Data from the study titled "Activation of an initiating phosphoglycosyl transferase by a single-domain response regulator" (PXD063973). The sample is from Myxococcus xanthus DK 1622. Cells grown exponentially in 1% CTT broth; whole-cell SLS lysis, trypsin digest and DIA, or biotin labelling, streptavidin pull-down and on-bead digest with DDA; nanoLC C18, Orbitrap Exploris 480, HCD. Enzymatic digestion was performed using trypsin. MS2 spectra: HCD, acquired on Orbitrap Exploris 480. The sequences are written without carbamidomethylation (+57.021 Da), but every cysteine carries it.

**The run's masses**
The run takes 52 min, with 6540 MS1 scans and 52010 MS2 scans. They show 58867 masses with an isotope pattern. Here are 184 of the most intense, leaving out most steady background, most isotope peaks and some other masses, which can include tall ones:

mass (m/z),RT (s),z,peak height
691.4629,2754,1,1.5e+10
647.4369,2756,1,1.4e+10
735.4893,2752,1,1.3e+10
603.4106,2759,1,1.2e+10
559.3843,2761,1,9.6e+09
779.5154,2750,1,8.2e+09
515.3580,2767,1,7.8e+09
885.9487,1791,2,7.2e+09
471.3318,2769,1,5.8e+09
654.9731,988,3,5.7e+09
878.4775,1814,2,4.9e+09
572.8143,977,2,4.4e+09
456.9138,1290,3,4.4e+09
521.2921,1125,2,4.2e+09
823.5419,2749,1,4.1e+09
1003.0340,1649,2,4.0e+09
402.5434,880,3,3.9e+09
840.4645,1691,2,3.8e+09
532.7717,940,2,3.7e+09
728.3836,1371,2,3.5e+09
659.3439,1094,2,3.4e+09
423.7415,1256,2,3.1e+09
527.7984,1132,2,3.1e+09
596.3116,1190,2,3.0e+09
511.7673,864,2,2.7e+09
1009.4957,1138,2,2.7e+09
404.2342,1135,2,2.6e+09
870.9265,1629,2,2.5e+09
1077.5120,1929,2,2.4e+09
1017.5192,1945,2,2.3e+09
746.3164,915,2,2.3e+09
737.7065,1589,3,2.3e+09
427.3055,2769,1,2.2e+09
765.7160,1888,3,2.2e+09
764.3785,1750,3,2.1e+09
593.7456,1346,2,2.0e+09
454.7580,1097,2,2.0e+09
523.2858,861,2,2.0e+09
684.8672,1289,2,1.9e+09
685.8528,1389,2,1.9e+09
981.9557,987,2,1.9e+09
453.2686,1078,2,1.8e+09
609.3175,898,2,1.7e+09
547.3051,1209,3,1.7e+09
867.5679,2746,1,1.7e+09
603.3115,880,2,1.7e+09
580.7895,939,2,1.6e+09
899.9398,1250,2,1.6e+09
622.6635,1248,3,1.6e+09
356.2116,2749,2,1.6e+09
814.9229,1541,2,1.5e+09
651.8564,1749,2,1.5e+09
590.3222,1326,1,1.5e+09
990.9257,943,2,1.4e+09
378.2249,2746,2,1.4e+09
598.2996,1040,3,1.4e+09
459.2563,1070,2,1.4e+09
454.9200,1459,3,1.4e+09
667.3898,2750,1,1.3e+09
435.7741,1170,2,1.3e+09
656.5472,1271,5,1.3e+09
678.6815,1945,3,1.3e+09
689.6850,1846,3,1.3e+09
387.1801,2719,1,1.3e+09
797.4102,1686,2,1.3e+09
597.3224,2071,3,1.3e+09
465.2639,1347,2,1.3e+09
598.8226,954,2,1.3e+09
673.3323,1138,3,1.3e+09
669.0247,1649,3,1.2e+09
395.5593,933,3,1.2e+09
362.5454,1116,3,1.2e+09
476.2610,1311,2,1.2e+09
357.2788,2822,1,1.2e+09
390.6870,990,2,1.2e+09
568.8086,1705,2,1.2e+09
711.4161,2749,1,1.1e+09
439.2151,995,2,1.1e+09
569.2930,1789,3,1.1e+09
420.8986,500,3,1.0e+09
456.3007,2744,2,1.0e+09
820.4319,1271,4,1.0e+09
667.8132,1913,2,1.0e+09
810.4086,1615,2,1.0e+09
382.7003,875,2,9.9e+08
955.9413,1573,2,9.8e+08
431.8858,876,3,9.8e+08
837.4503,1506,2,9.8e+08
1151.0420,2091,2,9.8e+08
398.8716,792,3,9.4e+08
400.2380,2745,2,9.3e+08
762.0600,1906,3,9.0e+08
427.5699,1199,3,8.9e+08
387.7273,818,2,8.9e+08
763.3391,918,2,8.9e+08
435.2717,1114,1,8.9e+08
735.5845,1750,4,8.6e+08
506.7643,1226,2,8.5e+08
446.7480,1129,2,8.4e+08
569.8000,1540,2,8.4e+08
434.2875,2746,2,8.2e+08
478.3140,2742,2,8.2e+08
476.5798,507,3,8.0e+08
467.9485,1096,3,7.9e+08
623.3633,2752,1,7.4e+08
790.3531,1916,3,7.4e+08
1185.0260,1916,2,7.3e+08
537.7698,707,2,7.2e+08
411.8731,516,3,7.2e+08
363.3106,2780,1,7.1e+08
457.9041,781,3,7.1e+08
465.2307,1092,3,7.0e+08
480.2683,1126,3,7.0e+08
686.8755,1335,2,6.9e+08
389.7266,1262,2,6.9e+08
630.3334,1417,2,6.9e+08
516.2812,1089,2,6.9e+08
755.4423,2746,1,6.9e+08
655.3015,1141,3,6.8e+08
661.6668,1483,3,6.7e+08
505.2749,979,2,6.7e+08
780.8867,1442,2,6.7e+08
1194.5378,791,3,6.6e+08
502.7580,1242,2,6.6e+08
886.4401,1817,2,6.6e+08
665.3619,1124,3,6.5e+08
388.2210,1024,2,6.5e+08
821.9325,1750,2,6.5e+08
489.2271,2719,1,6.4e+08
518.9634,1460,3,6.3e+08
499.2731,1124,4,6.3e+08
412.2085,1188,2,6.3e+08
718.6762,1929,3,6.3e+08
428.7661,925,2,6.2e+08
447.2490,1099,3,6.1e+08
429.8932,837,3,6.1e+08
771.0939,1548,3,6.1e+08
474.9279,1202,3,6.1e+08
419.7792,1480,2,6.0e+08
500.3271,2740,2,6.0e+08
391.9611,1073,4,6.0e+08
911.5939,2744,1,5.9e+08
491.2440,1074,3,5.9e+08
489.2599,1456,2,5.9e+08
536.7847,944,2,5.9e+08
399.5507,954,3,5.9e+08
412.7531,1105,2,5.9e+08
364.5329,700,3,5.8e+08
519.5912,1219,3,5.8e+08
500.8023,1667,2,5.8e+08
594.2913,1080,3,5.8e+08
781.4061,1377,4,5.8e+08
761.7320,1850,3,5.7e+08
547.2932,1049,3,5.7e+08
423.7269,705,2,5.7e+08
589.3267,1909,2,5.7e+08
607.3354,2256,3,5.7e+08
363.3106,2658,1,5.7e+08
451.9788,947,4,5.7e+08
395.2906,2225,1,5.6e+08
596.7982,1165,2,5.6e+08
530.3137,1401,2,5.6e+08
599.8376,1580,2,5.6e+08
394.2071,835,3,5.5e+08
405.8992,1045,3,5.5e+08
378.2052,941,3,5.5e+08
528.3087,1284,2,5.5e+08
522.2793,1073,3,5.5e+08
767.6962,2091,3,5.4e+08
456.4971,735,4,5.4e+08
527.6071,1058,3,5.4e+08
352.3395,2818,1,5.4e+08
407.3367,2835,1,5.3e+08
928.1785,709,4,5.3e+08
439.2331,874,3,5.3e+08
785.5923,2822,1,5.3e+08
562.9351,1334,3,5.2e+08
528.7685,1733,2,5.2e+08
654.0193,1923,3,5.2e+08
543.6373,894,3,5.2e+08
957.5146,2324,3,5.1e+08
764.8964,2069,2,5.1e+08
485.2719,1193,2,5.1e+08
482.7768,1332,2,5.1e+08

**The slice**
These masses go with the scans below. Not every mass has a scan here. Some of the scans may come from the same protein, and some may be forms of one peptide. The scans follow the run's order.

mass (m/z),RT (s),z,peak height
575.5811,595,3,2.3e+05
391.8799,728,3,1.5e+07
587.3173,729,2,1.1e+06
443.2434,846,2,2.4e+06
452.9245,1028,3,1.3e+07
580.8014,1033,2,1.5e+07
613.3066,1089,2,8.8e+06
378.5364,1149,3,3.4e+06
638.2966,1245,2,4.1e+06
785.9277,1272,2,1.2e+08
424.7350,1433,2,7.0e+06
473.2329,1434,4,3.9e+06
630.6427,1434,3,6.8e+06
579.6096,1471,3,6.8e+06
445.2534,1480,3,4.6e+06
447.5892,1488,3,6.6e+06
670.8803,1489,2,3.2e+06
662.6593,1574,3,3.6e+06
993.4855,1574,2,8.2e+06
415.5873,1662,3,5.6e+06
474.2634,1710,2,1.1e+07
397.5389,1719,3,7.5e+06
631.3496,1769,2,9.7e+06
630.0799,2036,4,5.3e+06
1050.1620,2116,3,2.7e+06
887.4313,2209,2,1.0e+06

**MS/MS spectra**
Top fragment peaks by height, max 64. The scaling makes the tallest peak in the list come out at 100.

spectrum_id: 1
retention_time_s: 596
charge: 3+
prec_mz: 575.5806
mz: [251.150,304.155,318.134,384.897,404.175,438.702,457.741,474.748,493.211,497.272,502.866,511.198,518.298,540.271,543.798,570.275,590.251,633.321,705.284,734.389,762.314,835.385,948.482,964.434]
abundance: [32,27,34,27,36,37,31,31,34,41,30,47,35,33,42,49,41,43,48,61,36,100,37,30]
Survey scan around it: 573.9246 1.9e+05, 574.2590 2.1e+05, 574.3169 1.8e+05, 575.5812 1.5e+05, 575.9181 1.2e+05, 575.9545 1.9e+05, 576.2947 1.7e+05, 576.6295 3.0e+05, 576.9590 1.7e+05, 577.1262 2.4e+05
Ranked matches:
1. RCSWDGQSDDATQAK: 90%
Protein: DUF262 domain-containing protein (MXAN_0599, Q1DEQ6)
What each peak is: b3 (404.175) | y5 (518.298) | b4 (590.251) | y6 (633.321) | b5 (705.284) | y8 (835.385)

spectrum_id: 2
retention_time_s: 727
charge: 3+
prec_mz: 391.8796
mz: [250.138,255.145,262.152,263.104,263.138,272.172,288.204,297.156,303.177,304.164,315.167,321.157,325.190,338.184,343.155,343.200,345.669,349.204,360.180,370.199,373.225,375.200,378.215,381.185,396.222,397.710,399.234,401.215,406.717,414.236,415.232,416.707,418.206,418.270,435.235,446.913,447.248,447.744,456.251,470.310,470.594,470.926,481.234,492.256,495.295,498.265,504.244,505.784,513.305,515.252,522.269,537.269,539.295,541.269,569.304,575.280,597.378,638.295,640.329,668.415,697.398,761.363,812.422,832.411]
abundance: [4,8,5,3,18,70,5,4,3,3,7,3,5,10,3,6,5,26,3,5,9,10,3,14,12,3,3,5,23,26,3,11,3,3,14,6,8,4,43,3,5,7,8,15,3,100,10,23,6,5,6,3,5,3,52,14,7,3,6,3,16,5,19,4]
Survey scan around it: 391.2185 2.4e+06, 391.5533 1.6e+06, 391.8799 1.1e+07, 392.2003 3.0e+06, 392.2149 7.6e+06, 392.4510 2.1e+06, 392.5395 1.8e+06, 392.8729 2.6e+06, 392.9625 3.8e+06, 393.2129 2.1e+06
Ranked matches:
1. YVVDKAPEPR: 99%
Protein: DUF262 domain-containing protein (MXAN_0599, Q1DEQ6)
What each peak is: y2-NH3 (255.145) | b2 (263.138) | y2 (272.172) | internal DKA (315.167) | internal VDK (343.200) | y6++ (349.204) | y7-H2O++ (397.710) | y3 (401.215) | y7++ (406.717) | internal VDKA (414.236) | y8-H2O++ (447.248) | y8-NH3++ (447.744) | y8++ (456.251) | y4-NH3 (481.234) | y4 (498.265) | y9++ (505.784) | y5 (569.304) | y6 (697.398) | y7 (812.422)
Probably mixed in: IREVVAEAER, charge 3, m/z 391.22; its peaks: y2 (304.164) | y3 (375.200) | b3 (399.234) | y4 (504.244) | y5 (575.280)

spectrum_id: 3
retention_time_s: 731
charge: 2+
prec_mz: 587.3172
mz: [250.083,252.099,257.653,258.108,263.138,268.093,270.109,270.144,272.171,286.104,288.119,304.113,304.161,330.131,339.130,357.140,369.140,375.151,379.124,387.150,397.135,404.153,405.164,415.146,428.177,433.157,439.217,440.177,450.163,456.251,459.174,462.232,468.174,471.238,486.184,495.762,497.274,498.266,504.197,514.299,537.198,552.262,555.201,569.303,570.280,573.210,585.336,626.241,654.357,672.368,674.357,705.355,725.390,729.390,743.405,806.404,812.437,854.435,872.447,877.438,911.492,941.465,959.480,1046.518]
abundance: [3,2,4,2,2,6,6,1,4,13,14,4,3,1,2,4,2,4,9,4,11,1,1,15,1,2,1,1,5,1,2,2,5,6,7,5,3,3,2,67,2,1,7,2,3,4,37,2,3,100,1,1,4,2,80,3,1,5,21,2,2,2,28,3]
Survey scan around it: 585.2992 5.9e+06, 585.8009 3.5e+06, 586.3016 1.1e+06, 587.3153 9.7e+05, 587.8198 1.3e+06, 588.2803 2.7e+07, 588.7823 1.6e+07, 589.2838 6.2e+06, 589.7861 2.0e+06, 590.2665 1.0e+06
The same neutral mass as scan 2, in a different charge state and at about the same time. Recurring here: that scan's b2, y2, y4, y5 and y8++.
Ranked matches:
1. YVVDKAPEPR: 90%
Protein: DUF262 domain-containing protein (MXAN_0599, Q1DEQ6)
What each peak is: b2 (263.138) | y2 (272.171) | y8++ (456.251) | y9-NH3++ (497.274) | y4 (498.266) | y5 (569.303) | y8 (911.492)
Probably mixed in: ESSEASAPLER, charge 2, m/z 588.28; its peaks: b3 (304.113) | y2 (304.161) | b4 (433.157) | y4 (514.299) | y5 (585.336) | y6 (672.368) | y7 (743.405) | y8 (872.447) | y9 (959.480)

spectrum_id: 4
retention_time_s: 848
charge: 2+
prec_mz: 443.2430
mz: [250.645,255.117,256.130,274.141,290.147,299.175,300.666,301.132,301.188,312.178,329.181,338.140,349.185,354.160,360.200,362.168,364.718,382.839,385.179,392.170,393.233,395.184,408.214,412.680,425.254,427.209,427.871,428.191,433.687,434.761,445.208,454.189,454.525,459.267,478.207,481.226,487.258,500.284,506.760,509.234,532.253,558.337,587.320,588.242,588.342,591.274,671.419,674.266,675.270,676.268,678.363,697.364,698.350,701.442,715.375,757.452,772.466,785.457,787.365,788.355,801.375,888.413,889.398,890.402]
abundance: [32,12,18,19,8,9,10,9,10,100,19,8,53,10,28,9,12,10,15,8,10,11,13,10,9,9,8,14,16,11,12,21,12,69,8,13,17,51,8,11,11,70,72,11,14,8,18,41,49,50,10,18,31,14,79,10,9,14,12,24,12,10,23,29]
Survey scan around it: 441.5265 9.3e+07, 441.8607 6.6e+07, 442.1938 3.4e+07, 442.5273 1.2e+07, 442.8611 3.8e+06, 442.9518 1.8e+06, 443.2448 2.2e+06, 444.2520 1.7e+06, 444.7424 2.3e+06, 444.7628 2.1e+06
Ranked matches:
1. AVQSPLDR: 95%
Protein: non-specific serine/threonine protein kinase (MXAN_6043, Q1CZJ5)
What each peak is: y4++ (250.645) | y2 (290.147) | b3 (299.175) | y6-H2O++ (349.185) | y4 (500.284) | y5 (587.320) | y6-H2O (697.364) | y6-NH3 (698.350) | y6 (715.375)

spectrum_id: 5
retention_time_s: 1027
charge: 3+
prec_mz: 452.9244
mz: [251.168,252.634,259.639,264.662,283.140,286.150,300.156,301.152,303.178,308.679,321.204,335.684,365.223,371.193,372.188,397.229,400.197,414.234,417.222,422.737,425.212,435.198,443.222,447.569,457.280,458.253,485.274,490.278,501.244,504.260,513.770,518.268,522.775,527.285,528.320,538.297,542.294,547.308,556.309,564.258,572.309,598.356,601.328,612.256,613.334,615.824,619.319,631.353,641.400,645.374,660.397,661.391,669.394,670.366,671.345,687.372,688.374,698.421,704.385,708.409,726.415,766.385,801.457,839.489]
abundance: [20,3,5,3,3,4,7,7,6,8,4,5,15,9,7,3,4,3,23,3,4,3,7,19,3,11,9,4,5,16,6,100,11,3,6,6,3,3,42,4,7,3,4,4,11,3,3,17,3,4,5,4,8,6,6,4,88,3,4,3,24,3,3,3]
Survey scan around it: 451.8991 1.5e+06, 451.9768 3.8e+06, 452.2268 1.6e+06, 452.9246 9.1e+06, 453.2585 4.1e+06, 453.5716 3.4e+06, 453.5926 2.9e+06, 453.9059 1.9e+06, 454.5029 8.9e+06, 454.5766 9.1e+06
Ranked matches:
1. GKDIAAIGITNQR: 99%
Protein: Glycerol kinase (glpK, Q1CXI5)
What each peak is: y4++ (259.639) | b3-H2O (283.140) | y2-NH3 (286.150) | internal DIA (300.156) | b3 (301.152) | y2 (303.178) | y6-H2O++ (335.684) | internal DIAA (371.193) | y3-NH3 (400.197) | b4 (414.234) | y3 (417.222) | a5 (457.280) | b5 (485.274) | y4-NH3 (501.244) | y4 (518.268) | b6-H2O (538.297) | b6 (556.309) | y5 (631.353) | a7 (641.400) | b7 (669.394) | y6-H2O (670.366) | y6-NH3 (671.345) | y6 (688.374) | a8 (698.421) | b8-H2O (708.409) | b8 (726.415) | y7 (801.457)

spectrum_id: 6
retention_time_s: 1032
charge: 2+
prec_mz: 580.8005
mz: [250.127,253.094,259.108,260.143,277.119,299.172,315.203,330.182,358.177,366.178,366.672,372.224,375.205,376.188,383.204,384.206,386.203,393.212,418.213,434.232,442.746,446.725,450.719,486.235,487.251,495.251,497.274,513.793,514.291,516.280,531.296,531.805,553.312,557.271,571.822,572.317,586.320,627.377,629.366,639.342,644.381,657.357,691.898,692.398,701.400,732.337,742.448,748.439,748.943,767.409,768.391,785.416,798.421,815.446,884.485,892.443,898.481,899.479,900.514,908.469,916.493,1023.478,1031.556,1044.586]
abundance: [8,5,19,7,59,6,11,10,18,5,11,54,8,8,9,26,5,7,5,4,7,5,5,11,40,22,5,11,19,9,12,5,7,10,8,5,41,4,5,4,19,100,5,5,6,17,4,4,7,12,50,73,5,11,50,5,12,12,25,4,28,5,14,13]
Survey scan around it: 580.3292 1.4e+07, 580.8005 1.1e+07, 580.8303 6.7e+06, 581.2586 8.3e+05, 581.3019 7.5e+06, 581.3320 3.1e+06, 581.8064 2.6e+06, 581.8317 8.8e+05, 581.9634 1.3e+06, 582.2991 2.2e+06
Ranked matches:
1. EFVQAVDGPAK: 99%
Protein: DUF262 domain-containing protein (MXAN_0599, Q1DEQ6)
What each peak is: b2-H2O (259.108) | b2 (277.119) | internal VQA (299.172) | y3 (315.203) | b3-H2O (358.177) | y4 (372.224) | internal FVQ (375.205) | b3 (376.188) | y8-H2O++ (384.206) | y8++ (393.212) | y9-NH3++ (434.232) | y9++ (442.746) | b4-H2O (486.235) | y5 (487.251) | y10++ (516.280) | b5-H2O (557.271) | y6 (586.320) | y7-H2O (639.342) | y7 (657.357) | y8-H2O (767.409) | y8-NH3 (768.391) | y8 (785.416) | y9 (884.485) | y10 (1031.556)

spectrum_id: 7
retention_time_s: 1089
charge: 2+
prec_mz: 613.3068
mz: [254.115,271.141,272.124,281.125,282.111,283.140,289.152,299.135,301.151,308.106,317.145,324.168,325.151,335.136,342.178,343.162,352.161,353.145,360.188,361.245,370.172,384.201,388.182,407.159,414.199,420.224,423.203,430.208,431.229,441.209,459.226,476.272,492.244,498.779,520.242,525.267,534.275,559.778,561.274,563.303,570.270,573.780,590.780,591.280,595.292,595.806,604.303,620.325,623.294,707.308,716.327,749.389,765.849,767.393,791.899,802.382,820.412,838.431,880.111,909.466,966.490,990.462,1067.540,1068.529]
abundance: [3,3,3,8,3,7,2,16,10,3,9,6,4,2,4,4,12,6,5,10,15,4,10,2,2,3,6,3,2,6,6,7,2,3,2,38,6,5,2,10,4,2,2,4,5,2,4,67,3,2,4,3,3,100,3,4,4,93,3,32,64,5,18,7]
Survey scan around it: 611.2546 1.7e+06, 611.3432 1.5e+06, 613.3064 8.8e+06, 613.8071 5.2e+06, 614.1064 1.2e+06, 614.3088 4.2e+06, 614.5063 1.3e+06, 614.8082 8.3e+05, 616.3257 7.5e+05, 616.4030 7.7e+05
Ranked matches:
1. ASTGAAFGSDLTK: 99%
Protein: DUF262 domain-containing protein (MXAN_0599, Q1DEQ6)
What each peak is: a4 (289.152) | b4-H2O (299.135) | internal TGAA (301.151) | b4 (317.145) | a5 (360.188) | y3 (361.245) | b5-H2O (370.172) | y7++ (384.201) | b5 (388.182) | internal FGSD (407.159) | b6-H2O (441.209) | y4 (476.272) | y11-H2O++ (525.267) | y11++ (534.275) | y5 (563.303) | precursor-H2O++ (604.303) | y6 (620.325) | y7-H2O (749.389) | y7 (767.393) | y8 (838.431) | y9 (909.466) | y10 (966.490) | y11 (1067.540)

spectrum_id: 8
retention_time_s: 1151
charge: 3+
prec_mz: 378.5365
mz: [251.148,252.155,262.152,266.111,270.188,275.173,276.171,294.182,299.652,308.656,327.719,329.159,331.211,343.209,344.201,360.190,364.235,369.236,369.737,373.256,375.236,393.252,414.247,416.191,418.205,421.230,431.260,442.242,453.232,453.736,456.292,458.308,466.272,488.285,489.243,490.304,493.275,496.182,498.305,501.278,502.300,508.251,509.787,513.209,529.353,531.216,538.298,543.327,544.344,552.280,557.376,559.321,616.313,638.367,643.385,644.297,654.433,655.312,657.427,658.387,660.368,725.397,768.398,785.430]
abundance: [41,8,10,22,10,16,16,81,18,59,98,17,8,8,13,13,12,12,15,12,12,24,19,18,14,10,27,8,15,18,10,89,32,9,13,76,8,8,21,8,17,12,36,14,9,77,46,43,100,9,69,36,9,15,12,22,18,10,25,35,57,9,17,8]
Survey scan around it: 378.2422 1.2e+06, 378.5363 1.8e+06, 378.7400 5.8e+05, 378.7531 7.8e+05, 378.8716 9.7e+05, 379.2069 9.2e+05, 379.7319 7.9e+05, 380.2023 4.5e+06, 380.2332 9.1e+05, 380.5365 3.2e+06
Ranked matches:
1. DSGRDIPVFK: 99%
Protein: Glycerol kinase (glpK, Q1CXI5)
What each peak is: b5++ (266.111) | y2-H2O (276.171) | y2 (294.182) | internal GRD (329.159) | y3 (393.252) | b4 (416.191) | internal GRDI (442.242) | y8++ (466.272) | y4 (490.304) | y9-NH3++ (501.278) | y9++ (509.787) | b5-H2O (513.209) | b5 (531.216) | b6 (644.297)

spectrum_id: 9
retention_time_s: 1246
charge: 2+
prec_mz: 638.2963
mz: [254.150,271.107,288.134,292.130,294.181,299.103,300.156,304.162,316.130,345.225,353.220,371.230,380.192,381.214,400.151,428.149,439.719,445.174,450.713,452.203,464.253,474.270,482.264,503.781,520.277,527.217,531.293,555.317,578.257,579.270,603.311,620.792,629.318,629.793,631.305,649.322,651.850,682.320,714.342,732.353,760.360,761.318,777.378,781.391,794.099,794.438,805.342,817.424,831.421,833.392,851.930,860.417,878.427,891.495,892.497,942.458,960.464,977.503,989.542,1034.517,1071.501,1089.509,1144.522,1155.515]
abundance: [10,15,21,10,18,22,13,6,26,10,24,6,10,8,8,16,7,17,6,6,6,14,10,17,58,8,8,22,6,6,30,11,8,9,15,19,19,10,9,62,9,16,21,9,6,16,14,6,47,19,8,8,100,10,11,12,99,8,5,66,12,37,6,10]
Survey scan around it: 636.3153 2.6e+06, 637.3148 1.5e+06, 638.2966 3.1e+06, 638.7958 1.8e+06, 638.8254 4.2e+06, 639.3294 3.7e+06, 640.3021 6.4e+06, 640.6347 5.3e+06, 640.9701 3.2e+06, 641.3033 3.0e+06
Ranked matches:
1. WEEVEEEIGR: 99%
Protein: DUF262 domain-containing protein (MXAN_0599, Q1DEQ6)
What each peak is: a2 (288.134) | b2 (316.130) | y3 (345.225) | b3 (445.174) | y4 (474.270) | y5 (603.311) | y6-H2O (714.342) | y6 (732.353) | y7 (831.421) | y8-H2O (942.458) | y8 (960.464) | y9-H2O (1071.501) | y9 (1089.509)
Probably mixed in: ELGVTQEPEFK, charge 2, m/z 638.83; its peaks: y2 (294.181) | b3 (300.156) | y4 (520.277) | y5 (649.322) | y6 (777.378) | y7 (878.427) | y9 (1034.517)

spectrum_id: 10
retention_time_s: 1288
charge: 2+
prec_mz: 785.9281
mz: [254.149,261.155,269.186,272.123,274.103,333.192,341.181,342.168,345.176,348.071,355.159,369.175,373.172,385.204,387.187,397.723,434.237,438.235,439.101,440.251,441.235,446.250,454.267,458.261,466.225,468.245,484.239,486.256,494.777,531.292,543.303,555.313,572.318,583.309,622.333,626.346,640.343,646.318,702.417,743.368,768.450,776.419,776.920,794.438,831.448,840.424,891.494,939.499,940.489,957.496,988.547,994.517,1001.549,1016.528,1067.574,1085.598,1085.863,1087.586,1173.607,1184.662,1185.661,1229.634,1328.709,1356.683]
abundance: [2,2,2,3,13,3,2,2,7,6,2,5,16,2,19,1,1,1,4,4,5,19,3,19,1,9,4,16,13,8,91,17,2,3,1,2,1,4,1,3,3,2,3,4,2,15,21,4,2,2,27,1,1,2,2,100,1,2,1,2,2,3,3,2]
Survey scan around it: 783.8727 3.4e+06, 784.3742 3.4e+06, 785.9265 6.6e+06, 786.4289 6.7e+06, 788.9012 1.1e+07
Ranked matches: unknown

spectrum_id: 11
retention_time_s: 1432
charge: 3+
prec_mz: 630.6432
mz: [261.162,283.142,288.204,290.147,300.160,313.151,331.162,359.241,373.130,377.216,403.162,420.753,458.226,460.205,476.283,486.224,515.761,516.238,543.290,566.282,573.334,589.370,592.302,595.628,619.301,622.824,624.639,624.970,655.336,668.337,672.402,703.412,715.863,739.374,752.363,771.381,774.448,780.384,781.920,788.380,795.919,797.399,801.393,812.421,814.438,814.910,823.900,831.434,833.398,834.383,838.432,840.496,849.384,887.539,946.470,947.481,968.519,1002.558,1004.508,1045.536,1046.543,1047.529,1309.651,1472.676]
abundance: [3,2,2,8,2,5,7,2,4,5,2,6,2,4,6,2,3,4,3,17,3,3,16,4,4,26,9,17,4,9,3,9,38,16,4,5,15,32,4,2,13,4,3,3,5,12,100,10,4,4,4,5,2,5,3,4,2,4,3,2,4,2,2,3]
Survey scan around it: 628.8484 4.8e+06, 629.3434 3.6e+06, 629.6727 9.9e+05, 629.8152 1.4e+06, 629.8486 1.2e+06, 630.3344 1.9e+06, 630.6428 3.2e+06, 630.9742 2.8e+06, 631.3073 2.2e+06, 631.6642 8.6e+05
Ranked matches:
1. DKSEWLTNFPRPEDR: 99%
Protein: DUF262 domain-containing protein (MXAN_0599, Q1DEQ6)
What each peak is: y2 (290.147) | b3-H2O (313.151) | b3 (331.162) | internal SEW (403.162) | b4 (460.205) | y8++ (515.761) | y4 (516.238) | y9++ (566.282) | y14+++ (592.302) | y10++ (622.824) | precursor-H2O+++ (624.639) | precursor-NH3+++ (624.970) | y11++ (715.863) | y6-NH3 (752.363) | y12-H2O++ (771.381) | y12++ (780.384) | y13++ (823.900)
Probably mixed in: ADADLANIVTTR, charge 2, m/z 630.33; its peaks: y3 (377.216) | y4 (476.283) | b5 (486.224) | y5 (589.370) | y6 (703.412) | y7 (774.448) | y9 (1002.558)

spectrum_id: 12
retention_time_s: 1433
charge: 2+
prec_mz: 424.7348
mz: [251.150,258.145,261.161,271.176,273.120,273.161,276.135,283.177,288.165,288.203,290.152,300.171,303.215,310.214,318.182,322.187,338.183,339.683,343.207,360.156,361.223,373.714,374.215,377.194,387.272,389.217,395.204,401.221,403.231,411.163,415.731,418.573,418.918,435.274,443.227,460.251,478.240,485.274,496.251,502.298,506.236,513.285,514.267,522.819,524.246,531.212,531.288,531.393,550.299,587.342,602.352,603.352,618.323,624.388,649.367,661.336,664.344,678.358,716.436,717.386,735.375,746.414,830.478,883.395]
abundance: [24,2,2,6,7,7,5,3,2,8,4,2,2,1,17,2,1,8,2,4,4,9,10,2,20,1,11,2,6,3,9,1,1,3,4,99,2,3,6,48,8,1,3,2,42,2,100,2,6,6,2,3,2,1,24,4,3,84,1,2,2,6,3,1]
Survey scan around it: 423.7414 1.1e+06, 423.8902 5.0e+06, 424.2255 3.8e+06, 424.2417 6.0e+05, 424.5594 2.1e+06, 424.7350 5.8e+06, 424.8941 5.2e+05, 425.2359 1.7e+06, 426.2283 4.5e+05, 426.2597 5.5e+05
Ranked matches:
1. GLFAGIDR: 90%
Protein: Glycerol kinase (glpK, Q1CXI5)
What each peak is: internal LF (261.161) | y2-NH3 (273.120) | internal FAG (276.135) | b3-H2O (300.171) | b3 (318.182) | y6++ (339.683) | a4 (361.223) | b4 (389.217) | y3 (403.231) | precursor-H2O++ (415.731) | y4-NH3 (443.227) | y4 (460.251) | y5-NH3 (514.267) | y5 (531.288) | y6-NH3 (661.336) | y6 (678.358)
Probably mixed in: HISGEPFDVLR, charge 3, m/z 423.89; its peaks: b2 (251.150) | y2 (288.203) | b3 (338.183) | y3 (387.272) | b4 (395.204) | y4 (502.298) | b5 (524.246) | y5 (649.367) | b8 (883.395)

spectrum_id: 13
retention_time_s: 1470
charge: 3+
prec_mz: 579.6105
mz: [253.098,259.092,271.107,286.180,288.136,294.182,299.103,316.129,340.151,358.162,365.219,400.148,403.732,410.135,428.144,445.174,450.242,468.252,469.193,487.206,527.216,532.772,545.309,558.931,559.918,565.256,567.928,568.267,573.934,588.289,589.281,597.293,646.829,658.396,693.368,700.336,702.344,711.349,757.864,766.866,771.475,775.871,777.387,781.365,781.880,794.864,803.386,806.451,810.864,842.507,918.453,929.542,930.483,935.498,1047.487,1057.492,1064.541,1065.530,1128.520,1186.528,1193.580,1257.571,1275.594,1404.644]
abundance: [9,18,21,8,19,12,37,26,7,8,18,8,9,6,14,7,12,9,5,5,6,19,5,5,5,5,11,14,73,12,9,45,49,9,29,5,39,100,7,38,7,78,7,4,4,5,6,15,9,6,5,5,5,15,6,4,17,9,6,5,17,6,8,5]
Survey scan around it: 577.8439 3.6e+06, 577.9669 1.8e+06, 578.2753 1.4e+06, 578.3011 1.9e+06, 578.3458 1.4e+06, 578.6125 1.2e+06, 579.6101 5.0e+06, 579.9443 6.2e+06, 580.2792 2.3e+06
Against scan 9, this peptide measures about 461.23 Da heavier. Recurring here: scan 9's b2 and b3. Moved by the same mass: scan 9's y3 to 806.451 (y7 here), y4 to 935.498 (y8 here), y5 to 1064.541 (y9 here), y6 to 1193.580 (y10 here).
Ranked matches:
1. WEEVEEEIGRDAFK: 99%
Protein: DUF262 domain-containing protein (MXAN_0599, Q1DEQ6)
What each peak is: internal EE (259.092) | a2 (288.136) | y2 (294.182) | b2 (316.129) | internal EEV-H2O (340.151) | internal EEV (358.162) | y3 (365.219) | y7++ (403.732) | b3 (445.174) | y8++ (468.252) | internal EEVE (487.206) | y9++ (532.772) | precursor-NH3+++ (573.934) | y10-H2O++ (588.289) | y10++ (597.293) | y11++ (646.829) | y6 (693.368) | y12-H2O++ (702.344) | y12++ (711.349) | y13-H2O++ (766.866) | y13++ (775.871) | y7 (806.451) | y8 (935.498) | y9 (1064.541) | y10 (1193.580) | b10 (1257.571)

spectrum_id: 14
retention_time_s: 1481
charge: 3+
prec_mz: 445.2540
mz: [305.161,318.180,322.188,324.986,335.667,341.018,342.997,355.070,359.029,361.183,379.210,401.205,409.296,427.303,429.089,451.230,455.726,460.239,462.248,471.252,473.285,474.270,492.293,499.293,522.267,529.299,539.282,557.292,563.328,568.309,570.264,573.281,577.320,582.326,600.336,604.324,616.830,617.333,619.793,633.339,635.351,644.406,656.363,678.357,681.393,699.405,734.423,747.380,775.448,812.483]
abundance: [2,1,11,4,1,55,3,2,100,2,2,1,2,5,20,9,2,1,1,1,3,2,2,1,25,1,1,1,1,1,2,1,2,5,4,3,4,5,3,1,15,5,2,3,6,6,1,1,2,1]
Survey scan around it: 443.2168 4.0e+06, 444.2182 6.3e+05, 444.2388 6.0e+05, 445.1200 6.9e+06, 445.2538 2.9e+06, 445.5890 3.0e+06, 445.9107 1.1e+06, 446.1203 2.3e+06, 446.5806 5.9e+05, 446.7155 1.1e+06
Ranked matches:
1. AKLEGTVLAEFR: 99%
Protein: DUF262 domain-containing protein (MXAN_0599, Q1DEQ6)
What each peak is: y2-NH3 (305.161) | y5++ (318.180) | y2 (322.188) | internal LEGT (401.205) | y3 (451.230) | y4 (522.267) | b6-H2O (582.326) | b6 (600.336) | y5 (635.351) | b7-H2O (681.393) | b7 (699.405) | y6 (734.423) | b8 (812.483)

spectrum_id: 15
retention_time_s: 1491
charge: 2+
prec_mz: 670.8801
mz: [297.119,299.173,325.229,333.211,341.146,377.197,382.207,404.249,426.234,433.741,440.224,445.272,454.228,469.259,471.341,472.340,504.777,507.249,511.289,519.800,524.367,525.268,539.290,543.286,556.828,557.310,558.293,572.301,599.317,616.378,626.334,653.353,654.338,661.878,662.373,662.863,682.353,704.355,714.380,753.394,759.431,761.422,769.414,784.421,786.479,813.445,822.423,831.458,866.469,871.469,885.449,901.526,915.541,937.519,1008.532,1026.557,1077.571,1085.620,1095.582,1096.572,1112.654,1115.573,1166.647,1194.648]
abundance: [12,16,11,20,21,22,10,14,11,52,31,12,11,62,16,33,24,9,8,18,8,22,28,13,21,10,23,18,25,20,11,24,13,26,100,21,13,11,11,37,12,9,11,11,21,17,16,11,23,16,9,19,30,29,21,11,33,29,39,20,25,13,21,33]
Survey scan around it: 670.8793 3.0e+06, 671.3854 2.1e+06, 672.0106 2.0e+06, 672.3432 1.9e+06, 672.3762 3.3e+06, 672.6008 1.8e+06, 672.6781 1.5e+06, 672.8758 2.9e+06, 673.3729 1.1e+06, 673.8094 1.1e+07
Ranked matches:
1. RAPDIEALAASVK: 99%
Protein: Glycerol kinase (glpK, Q1CXI5)
What each peak is: y3 (333.211) | b7++ (377.197) | y4 (404.249) | b8++ (433.741) | b4 (440.224) | b9++ (469.259) | b10++ (504.777) | b11-H2O++ (539.290) | y11++ (557.310) | precursor-H2O++ (661.878) | precursor-NH3++ (662.373) | b6 (682.353) | b7 (753.394) | b8 (866.469) | y9 (901.526) | b9 (937.519) | b10 (1008.532) | b11-H2O (1077.571) | b11 (1095.582) | y11-NH3 (1096.572) | y12-H2O (1166.647) | b12 (1194.648)

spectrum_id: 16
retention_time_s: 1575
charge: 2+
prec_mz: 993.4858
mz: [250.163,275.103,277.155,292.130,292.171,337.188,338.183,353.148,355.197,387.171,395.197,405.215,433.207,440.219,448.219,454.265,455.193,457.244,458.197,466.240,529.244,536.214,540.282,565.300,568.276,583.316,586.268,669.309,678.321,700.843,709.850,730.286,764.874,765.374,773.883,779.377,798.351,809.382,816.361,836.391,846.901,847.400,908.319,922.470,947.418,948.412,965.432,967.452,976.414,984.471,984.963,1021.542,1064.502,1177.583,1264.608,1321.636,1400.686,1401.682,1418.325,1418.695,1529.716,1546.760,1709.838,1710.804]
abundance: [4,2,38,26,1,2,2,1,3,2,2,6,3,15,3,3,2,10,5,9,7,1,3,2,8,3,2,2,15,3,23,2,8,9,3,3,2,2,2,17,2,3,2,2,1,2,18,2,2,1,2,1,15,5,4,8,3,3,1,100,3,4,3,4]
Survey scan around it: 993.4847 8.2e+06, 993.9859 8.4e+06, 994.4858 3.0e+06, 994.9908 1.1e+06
Ranked matches:
1. YLYQPGSLVEGTPDQYR: 99%
Protein: DUF262 domain-containing protein (MXAN_0599, Q1DEQ6)
What each peak is: b2 (277.155) | internal YQ (292.130) | y2 (338.183) | internal PGSL (355.197) | internal LYQ (405.215) | b3 (440.219) | internal PGSLV (454.265) | y3 (466.240) | a4 (540.282) | b4 (568.276) | y5 (678.321) | y13-H2O++ (700.843) | y13++ (709.850) | y14-H2O++ (764.874) | y14-NH3++ (765.374) | y14++ (773.883) | y6 (779.377) | b7 (809.382) | y7 (836.391) | y15-NH3++ (846.901) | y15-NH3++ 13C (847.400) | b8 (922.470) | y8-H2O (947.418) | y8-NH3 (948.412) | y8 (965.432) | precursor-H2O++ (984.471) | precursor-NH3++ (984.963) | b9 (1021.542) | y9 (1064.502) | y10 (1177.583) | y11 (1264.608) | y12 (1321.636) | y13-H2O (1400.686) | y13-NH3 (1401.682) | y13 (1418.695) | y14-NH3 (1529.716) | y14 (1546.760) | y15 (1709.838)

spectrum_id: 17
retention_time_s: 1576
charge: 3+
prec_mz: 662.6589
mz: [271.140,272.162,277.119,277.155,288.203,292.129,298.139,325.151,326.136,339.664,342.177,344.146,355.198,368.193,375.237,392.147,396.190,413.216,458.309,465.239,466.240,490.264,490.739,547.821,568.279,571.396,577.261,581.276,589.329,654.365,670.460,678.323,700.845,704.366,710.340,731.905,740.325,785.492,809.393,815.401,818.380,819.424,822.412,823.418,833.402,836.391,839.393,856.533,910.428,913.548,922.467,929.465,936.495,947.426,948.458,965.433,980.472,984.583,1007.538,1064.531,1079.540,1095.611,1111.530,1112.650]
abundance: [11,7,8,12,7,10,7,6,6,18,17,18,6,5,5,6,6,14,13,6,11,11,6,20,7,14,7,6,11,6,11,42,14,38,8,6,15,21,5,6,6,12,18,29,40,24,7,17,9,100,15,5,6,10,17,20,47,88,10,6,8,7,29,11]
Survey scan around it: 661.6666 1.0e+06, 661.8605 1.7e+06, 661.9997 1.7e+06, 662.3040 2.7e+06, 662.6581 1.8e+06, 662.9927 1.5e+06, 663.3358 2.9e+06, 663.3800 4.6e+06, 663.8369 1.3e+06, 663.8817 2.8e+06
The same neutral mass as scan 16, at another charge and at about the same time. The peaks in common include scan 16's b2, b4, b8, y3, y5, y7 and y8.
Ranked matches:
1. YLYQPGSLVEGTPDQYR: 99%
Protein: DUF262 domain-containing protein (MXAN_0599, Q1DEQ6)
What each peak is: b2 (277.155) | y5++ (339.664) | y3 (466.240) | b4 (568.279) | y5 (678.323) | y13-H2O++ (700.845) | y7-H2O (818.380) | y7 (836.391) | b8 (922.467) | y8-H2O (947.426) | y8 (965.433)
Probably mixed in: AAAQAGADVIAVIR, charge 2, m/z 663.38; its peaks: y2 (288.203) | b4 (342.177) | b5 (413.216) | y4 (458.309) | y5 (571.396) | y6 (670.460) | y7 (785.492) | y9 (913.548) | y10 (984.583) | y11 (1112.650)

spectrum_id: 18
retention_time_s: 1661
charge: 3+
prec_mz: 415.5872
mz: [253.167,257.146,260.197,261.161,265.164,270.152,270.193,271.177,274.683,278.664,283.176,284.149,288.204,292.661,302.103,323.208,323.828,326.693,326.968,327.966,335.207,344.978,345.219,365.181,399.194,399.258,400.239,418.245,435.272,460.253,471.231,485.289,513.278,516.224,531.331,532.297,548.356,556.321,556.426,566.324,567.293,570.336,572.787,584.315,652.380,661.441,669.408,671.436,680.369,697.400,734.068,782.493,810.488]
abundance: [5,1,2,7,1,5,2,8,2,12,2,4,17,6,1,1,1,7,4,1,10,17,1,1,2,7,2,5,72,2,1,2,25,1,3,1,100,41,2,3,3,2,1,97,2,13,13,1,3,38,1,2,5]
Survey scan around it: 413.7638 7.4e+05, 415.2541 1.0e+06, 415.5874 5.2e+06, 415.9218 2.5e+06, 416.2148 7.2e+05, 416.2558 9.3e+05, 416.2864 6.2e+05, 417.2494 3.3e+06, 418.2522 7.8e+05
Ranked matches:
1. IRENALLFLR: 99%
Protein: DUF262 domain-containing protein (MXAN_0599, Q1DEQ6)
What each peak is: b2-NH3 (253.167) | b4++ (257.146) | internal LF (261.161) | b2 (270.193) | y2-NH3 (271.177) | y4++ (274.683) | b5-NH3++ (284.149) | y2 (288.204) | b5++ (292.661) | y3-NH3 (418.245) | y3 (435.272) | internal RENA (471.231) | b4 (513.278) | y4-NH3 (531.331) | y4 (548.356) | a5 (556.321) | b5-NH3 (567.293) | b5 (584.315) | y5 (661.441) | a6 (669.408) | b6-NH3 (680.369) | b6 (697.400) | a7 (782.493) | b7 (810.488)

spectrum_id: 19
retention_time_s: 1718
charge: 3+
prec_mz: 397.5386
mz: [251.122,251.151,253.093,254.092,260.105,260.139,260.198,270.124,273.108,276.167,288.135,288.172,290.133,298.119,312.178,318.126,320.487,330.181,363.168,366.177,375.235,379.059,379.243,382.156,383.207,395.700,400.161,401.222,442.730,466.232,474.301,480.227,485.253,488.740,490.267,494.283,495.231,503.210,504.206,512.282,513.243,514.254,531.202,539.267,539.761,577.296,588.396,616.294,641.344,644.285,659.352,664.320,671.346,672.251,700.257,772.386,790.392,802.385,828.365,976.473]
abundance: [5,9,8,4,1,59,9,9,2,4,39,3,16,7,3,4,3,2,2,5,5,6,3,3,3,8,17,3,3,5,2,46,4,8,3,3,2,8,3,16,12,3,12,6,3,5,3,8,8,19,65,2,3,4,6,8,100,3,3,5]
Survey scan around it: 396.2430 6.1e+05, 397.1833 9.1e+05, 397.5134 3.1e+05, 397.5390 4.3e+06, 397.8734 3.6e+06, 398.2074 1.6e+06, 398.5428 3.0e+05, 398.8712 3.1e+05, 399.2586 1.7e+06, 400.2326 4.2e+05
Ranked matches:
1. LTWMFDHLK: 99%
Protein: Glycerol kinase (glpK, Q1CXI5)
What each peak is: internal HL (251.151) | internal DH (253.093) | internal TW-CO (260.139) | y2 (260.198) | internal TW-H2O (270.124) | internal TW (288.135) | internal WM-CO (290.133) | internal WM (318.126) | y5++ (330.181) | internal DHL (366.177) | b3-H2O (383.207) | y6++ (395.700) | internal FDH (400.161) | b3 (401.222) | y7-NH3++ (480.227) | y7++ (488.740) | y4 (512.282) | internal FDHL (513.243) | b4-H2O (514.254) | internal MFDH (531.202) | y8++ (539.267) | y5-H2O (641.344) | y5 (659.352) | y6-H2O (772.386) | y6 (790.392) | y7 (976.473)

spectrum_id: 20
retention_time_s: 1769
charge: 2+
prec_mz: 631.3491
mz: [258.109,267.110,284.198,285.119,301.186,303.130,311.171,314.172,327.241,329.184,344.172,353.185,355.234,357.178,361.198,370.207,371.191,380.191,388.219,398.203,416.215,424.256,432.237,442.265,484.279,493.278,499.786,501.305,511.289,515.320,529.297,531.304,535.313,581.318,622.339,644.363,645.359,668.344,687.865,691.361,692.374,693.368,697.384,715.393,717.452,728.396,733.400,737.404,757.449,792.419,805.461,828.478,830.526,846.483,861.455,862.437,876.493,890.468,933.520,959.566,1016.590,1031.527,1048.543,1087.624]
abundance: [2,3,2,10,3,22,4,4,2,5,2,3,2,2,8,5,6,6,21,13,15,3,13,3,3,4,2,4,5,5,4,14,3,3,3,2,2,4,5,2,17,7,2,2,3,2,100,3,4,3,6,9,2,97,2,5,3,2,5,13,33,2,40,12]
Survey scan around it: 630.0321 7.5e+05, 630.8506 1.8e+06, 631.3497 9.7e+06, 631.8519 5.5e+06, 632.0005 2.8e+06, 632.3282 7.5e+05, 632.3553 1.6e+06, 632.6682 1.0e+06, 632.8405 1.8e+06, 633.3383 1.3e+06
Ranked matches:
1. SSAGLLTTVAWR: 99%
Protein: Glycerol kinase (glpK, Q1CXI5)
What each peak is: internal GLL (284.198) | b4-H2O (285.119) | b4 (303.130) | internal SAGL (329.184) | y2-NH3 (344.172) | internal AGLL (355.234) | y2 (361.198) | a5 (388.219) | b5-H2O (398.203) | b5 (416.215) | y3 (432.237) | a6 (501.305) | b6-H2O (511.289) | b6 (529.297) | y4 (531.304) | y10-H2O++ (535.313) | precursor-H2O++ (622.339) | y6-H2O (715.393) | y6 (733.400) | y7-H2O (828.478) | y7 (846.483) | y8 (959.566) | y9 (1016.590) | y10 (1087.624)
Probably mixed in: VIDGAIGAEFLR, charge 2, m/z 630.85; its peaks: y6 (692.374) | b8 (697.384) | y7 (805.461) | y8 (876.493) | y9 (933.520) | y10 (1048.543)

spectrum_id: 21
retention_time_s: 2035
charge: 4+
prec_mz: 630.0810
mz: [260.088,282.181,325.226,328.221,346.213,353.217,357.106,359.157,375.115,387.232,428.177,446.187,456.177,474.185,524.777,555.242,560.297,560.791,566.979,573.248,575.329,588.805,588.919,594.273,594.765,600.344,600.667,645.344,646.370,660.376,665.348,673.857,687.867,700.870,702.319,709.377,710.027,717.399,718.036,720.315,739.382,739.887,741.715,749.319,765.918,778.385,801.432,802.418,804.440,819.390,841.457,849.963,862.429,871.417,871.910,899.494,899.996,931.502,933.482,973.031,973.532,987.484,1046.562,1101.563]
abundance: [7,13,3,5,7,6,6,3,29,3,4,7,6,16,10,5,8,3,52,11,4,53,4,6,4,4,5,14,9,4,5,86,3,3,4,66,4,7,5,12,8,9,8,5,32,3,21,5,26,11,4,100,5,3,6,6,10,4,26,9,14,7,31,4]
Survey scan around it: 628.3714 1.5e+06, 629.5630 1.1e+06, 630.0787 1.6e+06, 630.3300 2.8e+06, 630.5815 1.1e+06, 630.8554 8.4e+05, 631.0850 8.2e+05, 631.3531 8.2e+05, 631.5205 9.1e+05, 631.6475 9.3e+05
Ranked matches:
1. DSGDVVFVPALAGLGAPHWRPEAR: 99%
Protein: Glycerol kinase (glpK, Q1CXI5)
What each peak is: b3 (260.088) | internal PAL (282.181) | internal VVF (346.213) | internal PALA (353.217) | b4-H2O (357.106) | internal SGDV (359.157) | b4 (375.115) | a5 (446.187) | b5-H2O (456.177) | b5 (474.185) | y8++ (524.777) | b6-H2O (555.242) | y9++ (560.297) | y16+++ (566.979) | b6 (573.248) | y10++ (588.805) | y11++ (645.344) | y12-NH3++ (665.348) | y12++ (673.857) | y13-NH3++ (700.870) | b7-H2O (702.319) | y13++ (709.377) | b7 (720.315) | y14++ (765.918) | y15++ (801.432) | b8 (819.390) | y16-NH3++ (841.457) | y16++ (849.963) | y17++ (899.494) | y17++ 13C (899.996) | y7-H2O (933.482) | y18++ (973.031) | y18++ 13C (973.532) | b10 (987.484) | y9-H2O (1101.563)

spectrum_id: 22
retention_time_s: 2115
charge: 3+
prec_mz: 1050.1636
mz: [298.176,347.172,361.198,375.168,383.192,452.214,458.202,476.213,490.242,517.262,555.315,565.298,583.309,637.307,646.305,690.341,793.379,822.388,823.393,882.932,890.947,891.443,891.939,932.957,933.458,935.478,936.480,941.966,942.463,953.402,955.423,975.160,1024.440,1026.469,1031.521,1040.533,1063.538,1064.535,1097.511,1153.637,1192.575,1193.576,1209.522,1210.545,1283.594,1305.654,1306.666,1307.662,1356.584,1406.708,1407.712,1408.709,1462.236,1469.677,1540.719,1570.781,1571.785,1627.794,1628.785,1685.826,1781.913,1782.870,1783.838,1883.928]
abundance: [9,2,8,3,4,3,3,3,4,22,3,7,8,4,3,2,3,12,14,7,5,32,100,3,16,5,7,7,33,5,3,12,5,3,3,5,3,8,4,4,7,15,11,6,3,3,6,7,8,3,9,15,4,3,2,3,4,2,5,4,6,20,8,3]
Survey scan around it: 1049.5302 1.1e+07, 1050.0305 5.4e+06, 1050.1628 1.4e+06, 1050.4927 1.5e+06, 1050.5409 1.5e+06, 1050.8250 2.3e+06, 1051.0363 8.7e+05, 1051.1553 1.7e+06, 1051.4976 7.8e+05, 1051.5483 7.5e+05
Ranked matches:
1. SLPDGIPVAGMAGDQQAALFGQACFEPGESK: 90%
Protein: Glycerol kinase (glpK, Q1CXI5)
What each peak is: b3 (298.176) | b5-H2O (452.214) | y5 (517.262) | a6 (555.315) | b6-H2O (565.298) | b6 (583.309) | y6 (646.305) | y7 (793.379) | y8 (953.402) | y9 (1024.440) | y11 (1209.522) | y25++ (1283.594) | y12 (1356.584) | y13 (1469.677) | y14 (1540.719)

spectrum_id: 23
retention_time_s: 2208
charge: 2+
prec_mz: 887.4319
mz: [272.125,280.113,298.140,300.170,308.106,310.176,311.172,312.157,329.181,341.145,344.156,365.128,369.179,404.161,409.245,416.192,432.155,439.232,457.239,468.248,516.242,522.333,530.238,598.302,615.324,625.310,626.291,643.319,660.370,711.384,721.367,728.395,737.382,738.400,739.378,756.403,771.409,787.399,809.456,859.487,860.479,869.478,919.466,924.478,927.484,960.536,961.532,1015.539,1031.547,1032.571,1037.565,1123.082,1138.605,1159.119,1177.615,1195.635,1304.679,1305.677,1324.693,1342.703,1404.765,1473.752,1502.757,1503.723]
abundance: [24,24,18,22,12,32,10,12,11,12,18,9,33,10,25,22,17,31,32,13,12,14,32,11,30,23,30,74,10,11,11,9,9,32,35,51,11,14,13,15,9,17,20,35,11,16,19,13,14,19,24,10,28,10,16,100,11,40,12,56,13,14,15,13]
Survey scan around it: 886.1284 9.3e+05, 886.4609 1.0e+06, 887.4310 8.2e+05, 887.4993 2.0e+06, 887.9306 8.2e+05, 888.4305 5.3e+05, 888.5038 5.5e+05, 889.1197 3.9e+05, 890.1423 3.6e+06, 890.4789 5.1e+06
Ranked matches:
1. GDVCFGTIDTWLVYK: 99%
Protein: Glycerol kinase (glpK, Q1CXI5)
What each peak is: b3 (272.125) | y2 (310.176) | internal CFG (365.128) | a4 (404.161) | y3 (409.245) | b4 (432.155) | internal IDTW (516.242) | y4 (522.333) | y6 (809.456) | y7 (924.478) | y8 (1037.565) | y9 (1138.605) | y10-H2O (1177.615) | y10 (1195.635) | y11-H2O (1324.693) | y11 (1342.703)

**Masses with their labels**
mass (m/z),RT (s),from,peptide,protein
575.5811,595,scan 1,RCSWDGQSDDATQAK,DUF262 domain-containing protein (Q1DEQ6)
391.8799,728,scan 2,YVVDKAPEPR,DUF262 domain-containing protein (Q1DEQ6)
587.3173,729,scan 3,YVVDKAPEPR,DUF262 domain-containing protein (Q1DEQ6)
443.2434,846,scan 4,AVQSPLDR,non-specific serine/threonine protein kinase (Q1CZJ5)
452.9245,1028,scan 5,GKDIAAIGITNQR,glpK
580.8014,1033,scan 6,EFVQAVDGPAK,DUF262 domain-containing protein (Q1DEQ6)
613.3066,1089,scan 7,ASTGAAFGSDLTK,DUF262 domain-containing protein (Q1DEQ6)
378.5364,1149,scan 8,DSGRDIPVFK,glpK
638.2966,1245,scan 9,WEEVEEEIGR,DUF262 domain-containing protein (Q1DEQ6)
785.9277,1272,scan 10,unknown,-
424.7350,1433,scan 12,GLFAGIDR,glpK
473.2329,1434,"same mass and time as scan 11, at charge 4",DKSEWLTNFPRPEDR,DUF262 domain-containing protein (Q1DEQ6)
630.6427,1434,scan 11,DKSEWLTNFPRPEDR,DUF262 domain-containing protein (Q1DEQ6)
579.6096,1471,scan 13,WEEVEEEIGRDAFK,DUF262 domain-containing protein (Q1DEQ6)
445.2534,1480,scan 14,AKLEGTVLAEFR,DUF262 domain-containing protein (Q1DEQ6)
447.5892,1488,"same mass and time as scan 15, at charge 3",RAPDIEALAASVK,glpK
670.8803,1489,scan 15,RAPDIEALAASVK,glpK
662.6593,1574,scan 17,YLYQPGSLVEGTPDQYR,DUF262 domain-containing protein (Q1DEQ6)
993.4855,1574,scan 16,YLYQPGSLVEGTPDQYR,DUF262 domain-containing protein (Q1DEQ6)
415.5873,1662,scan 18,IRENALLFLR,DUF262 domain-containing protein (Q1DEQ6)
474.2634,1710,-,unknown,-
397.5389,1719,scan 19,LTWMFDHLK,glpK
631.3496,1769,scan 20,SSAGLLTTVAWR,glpK
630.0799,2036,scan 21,DSGDVVFVPALAGLGAPHWRPEAR,glpK
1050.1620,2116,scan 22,SLPDGIPVAGMAGDQQAALFGQACFEPGESK,glpK
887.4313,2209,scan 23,GDVCFGTIDTWLVYK,glpK

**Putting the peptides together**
- Scans 1, 2, 3, 6, 7, 9, 11, 13, 14, 16, 17 and 18: 10 peptides of DUF262 domain-containing protein (MXAN_0599, Q1DEQ6). These scans cover residues 97-126, 139-149, 164-173, 248-261, 274-285, 287-296, 315-329 and 469-483 of its 560 residues.
- Scans 5, 8, 12, 15, 19, 20, 21, 22 and 23: 9 peptides of Glycerol kinase (glpK, Q1CXI5). These scans cover residues 72-84, 142-150, 159-173, 233-263, 283-294, 328-372 and 401-410 of its 496 residues.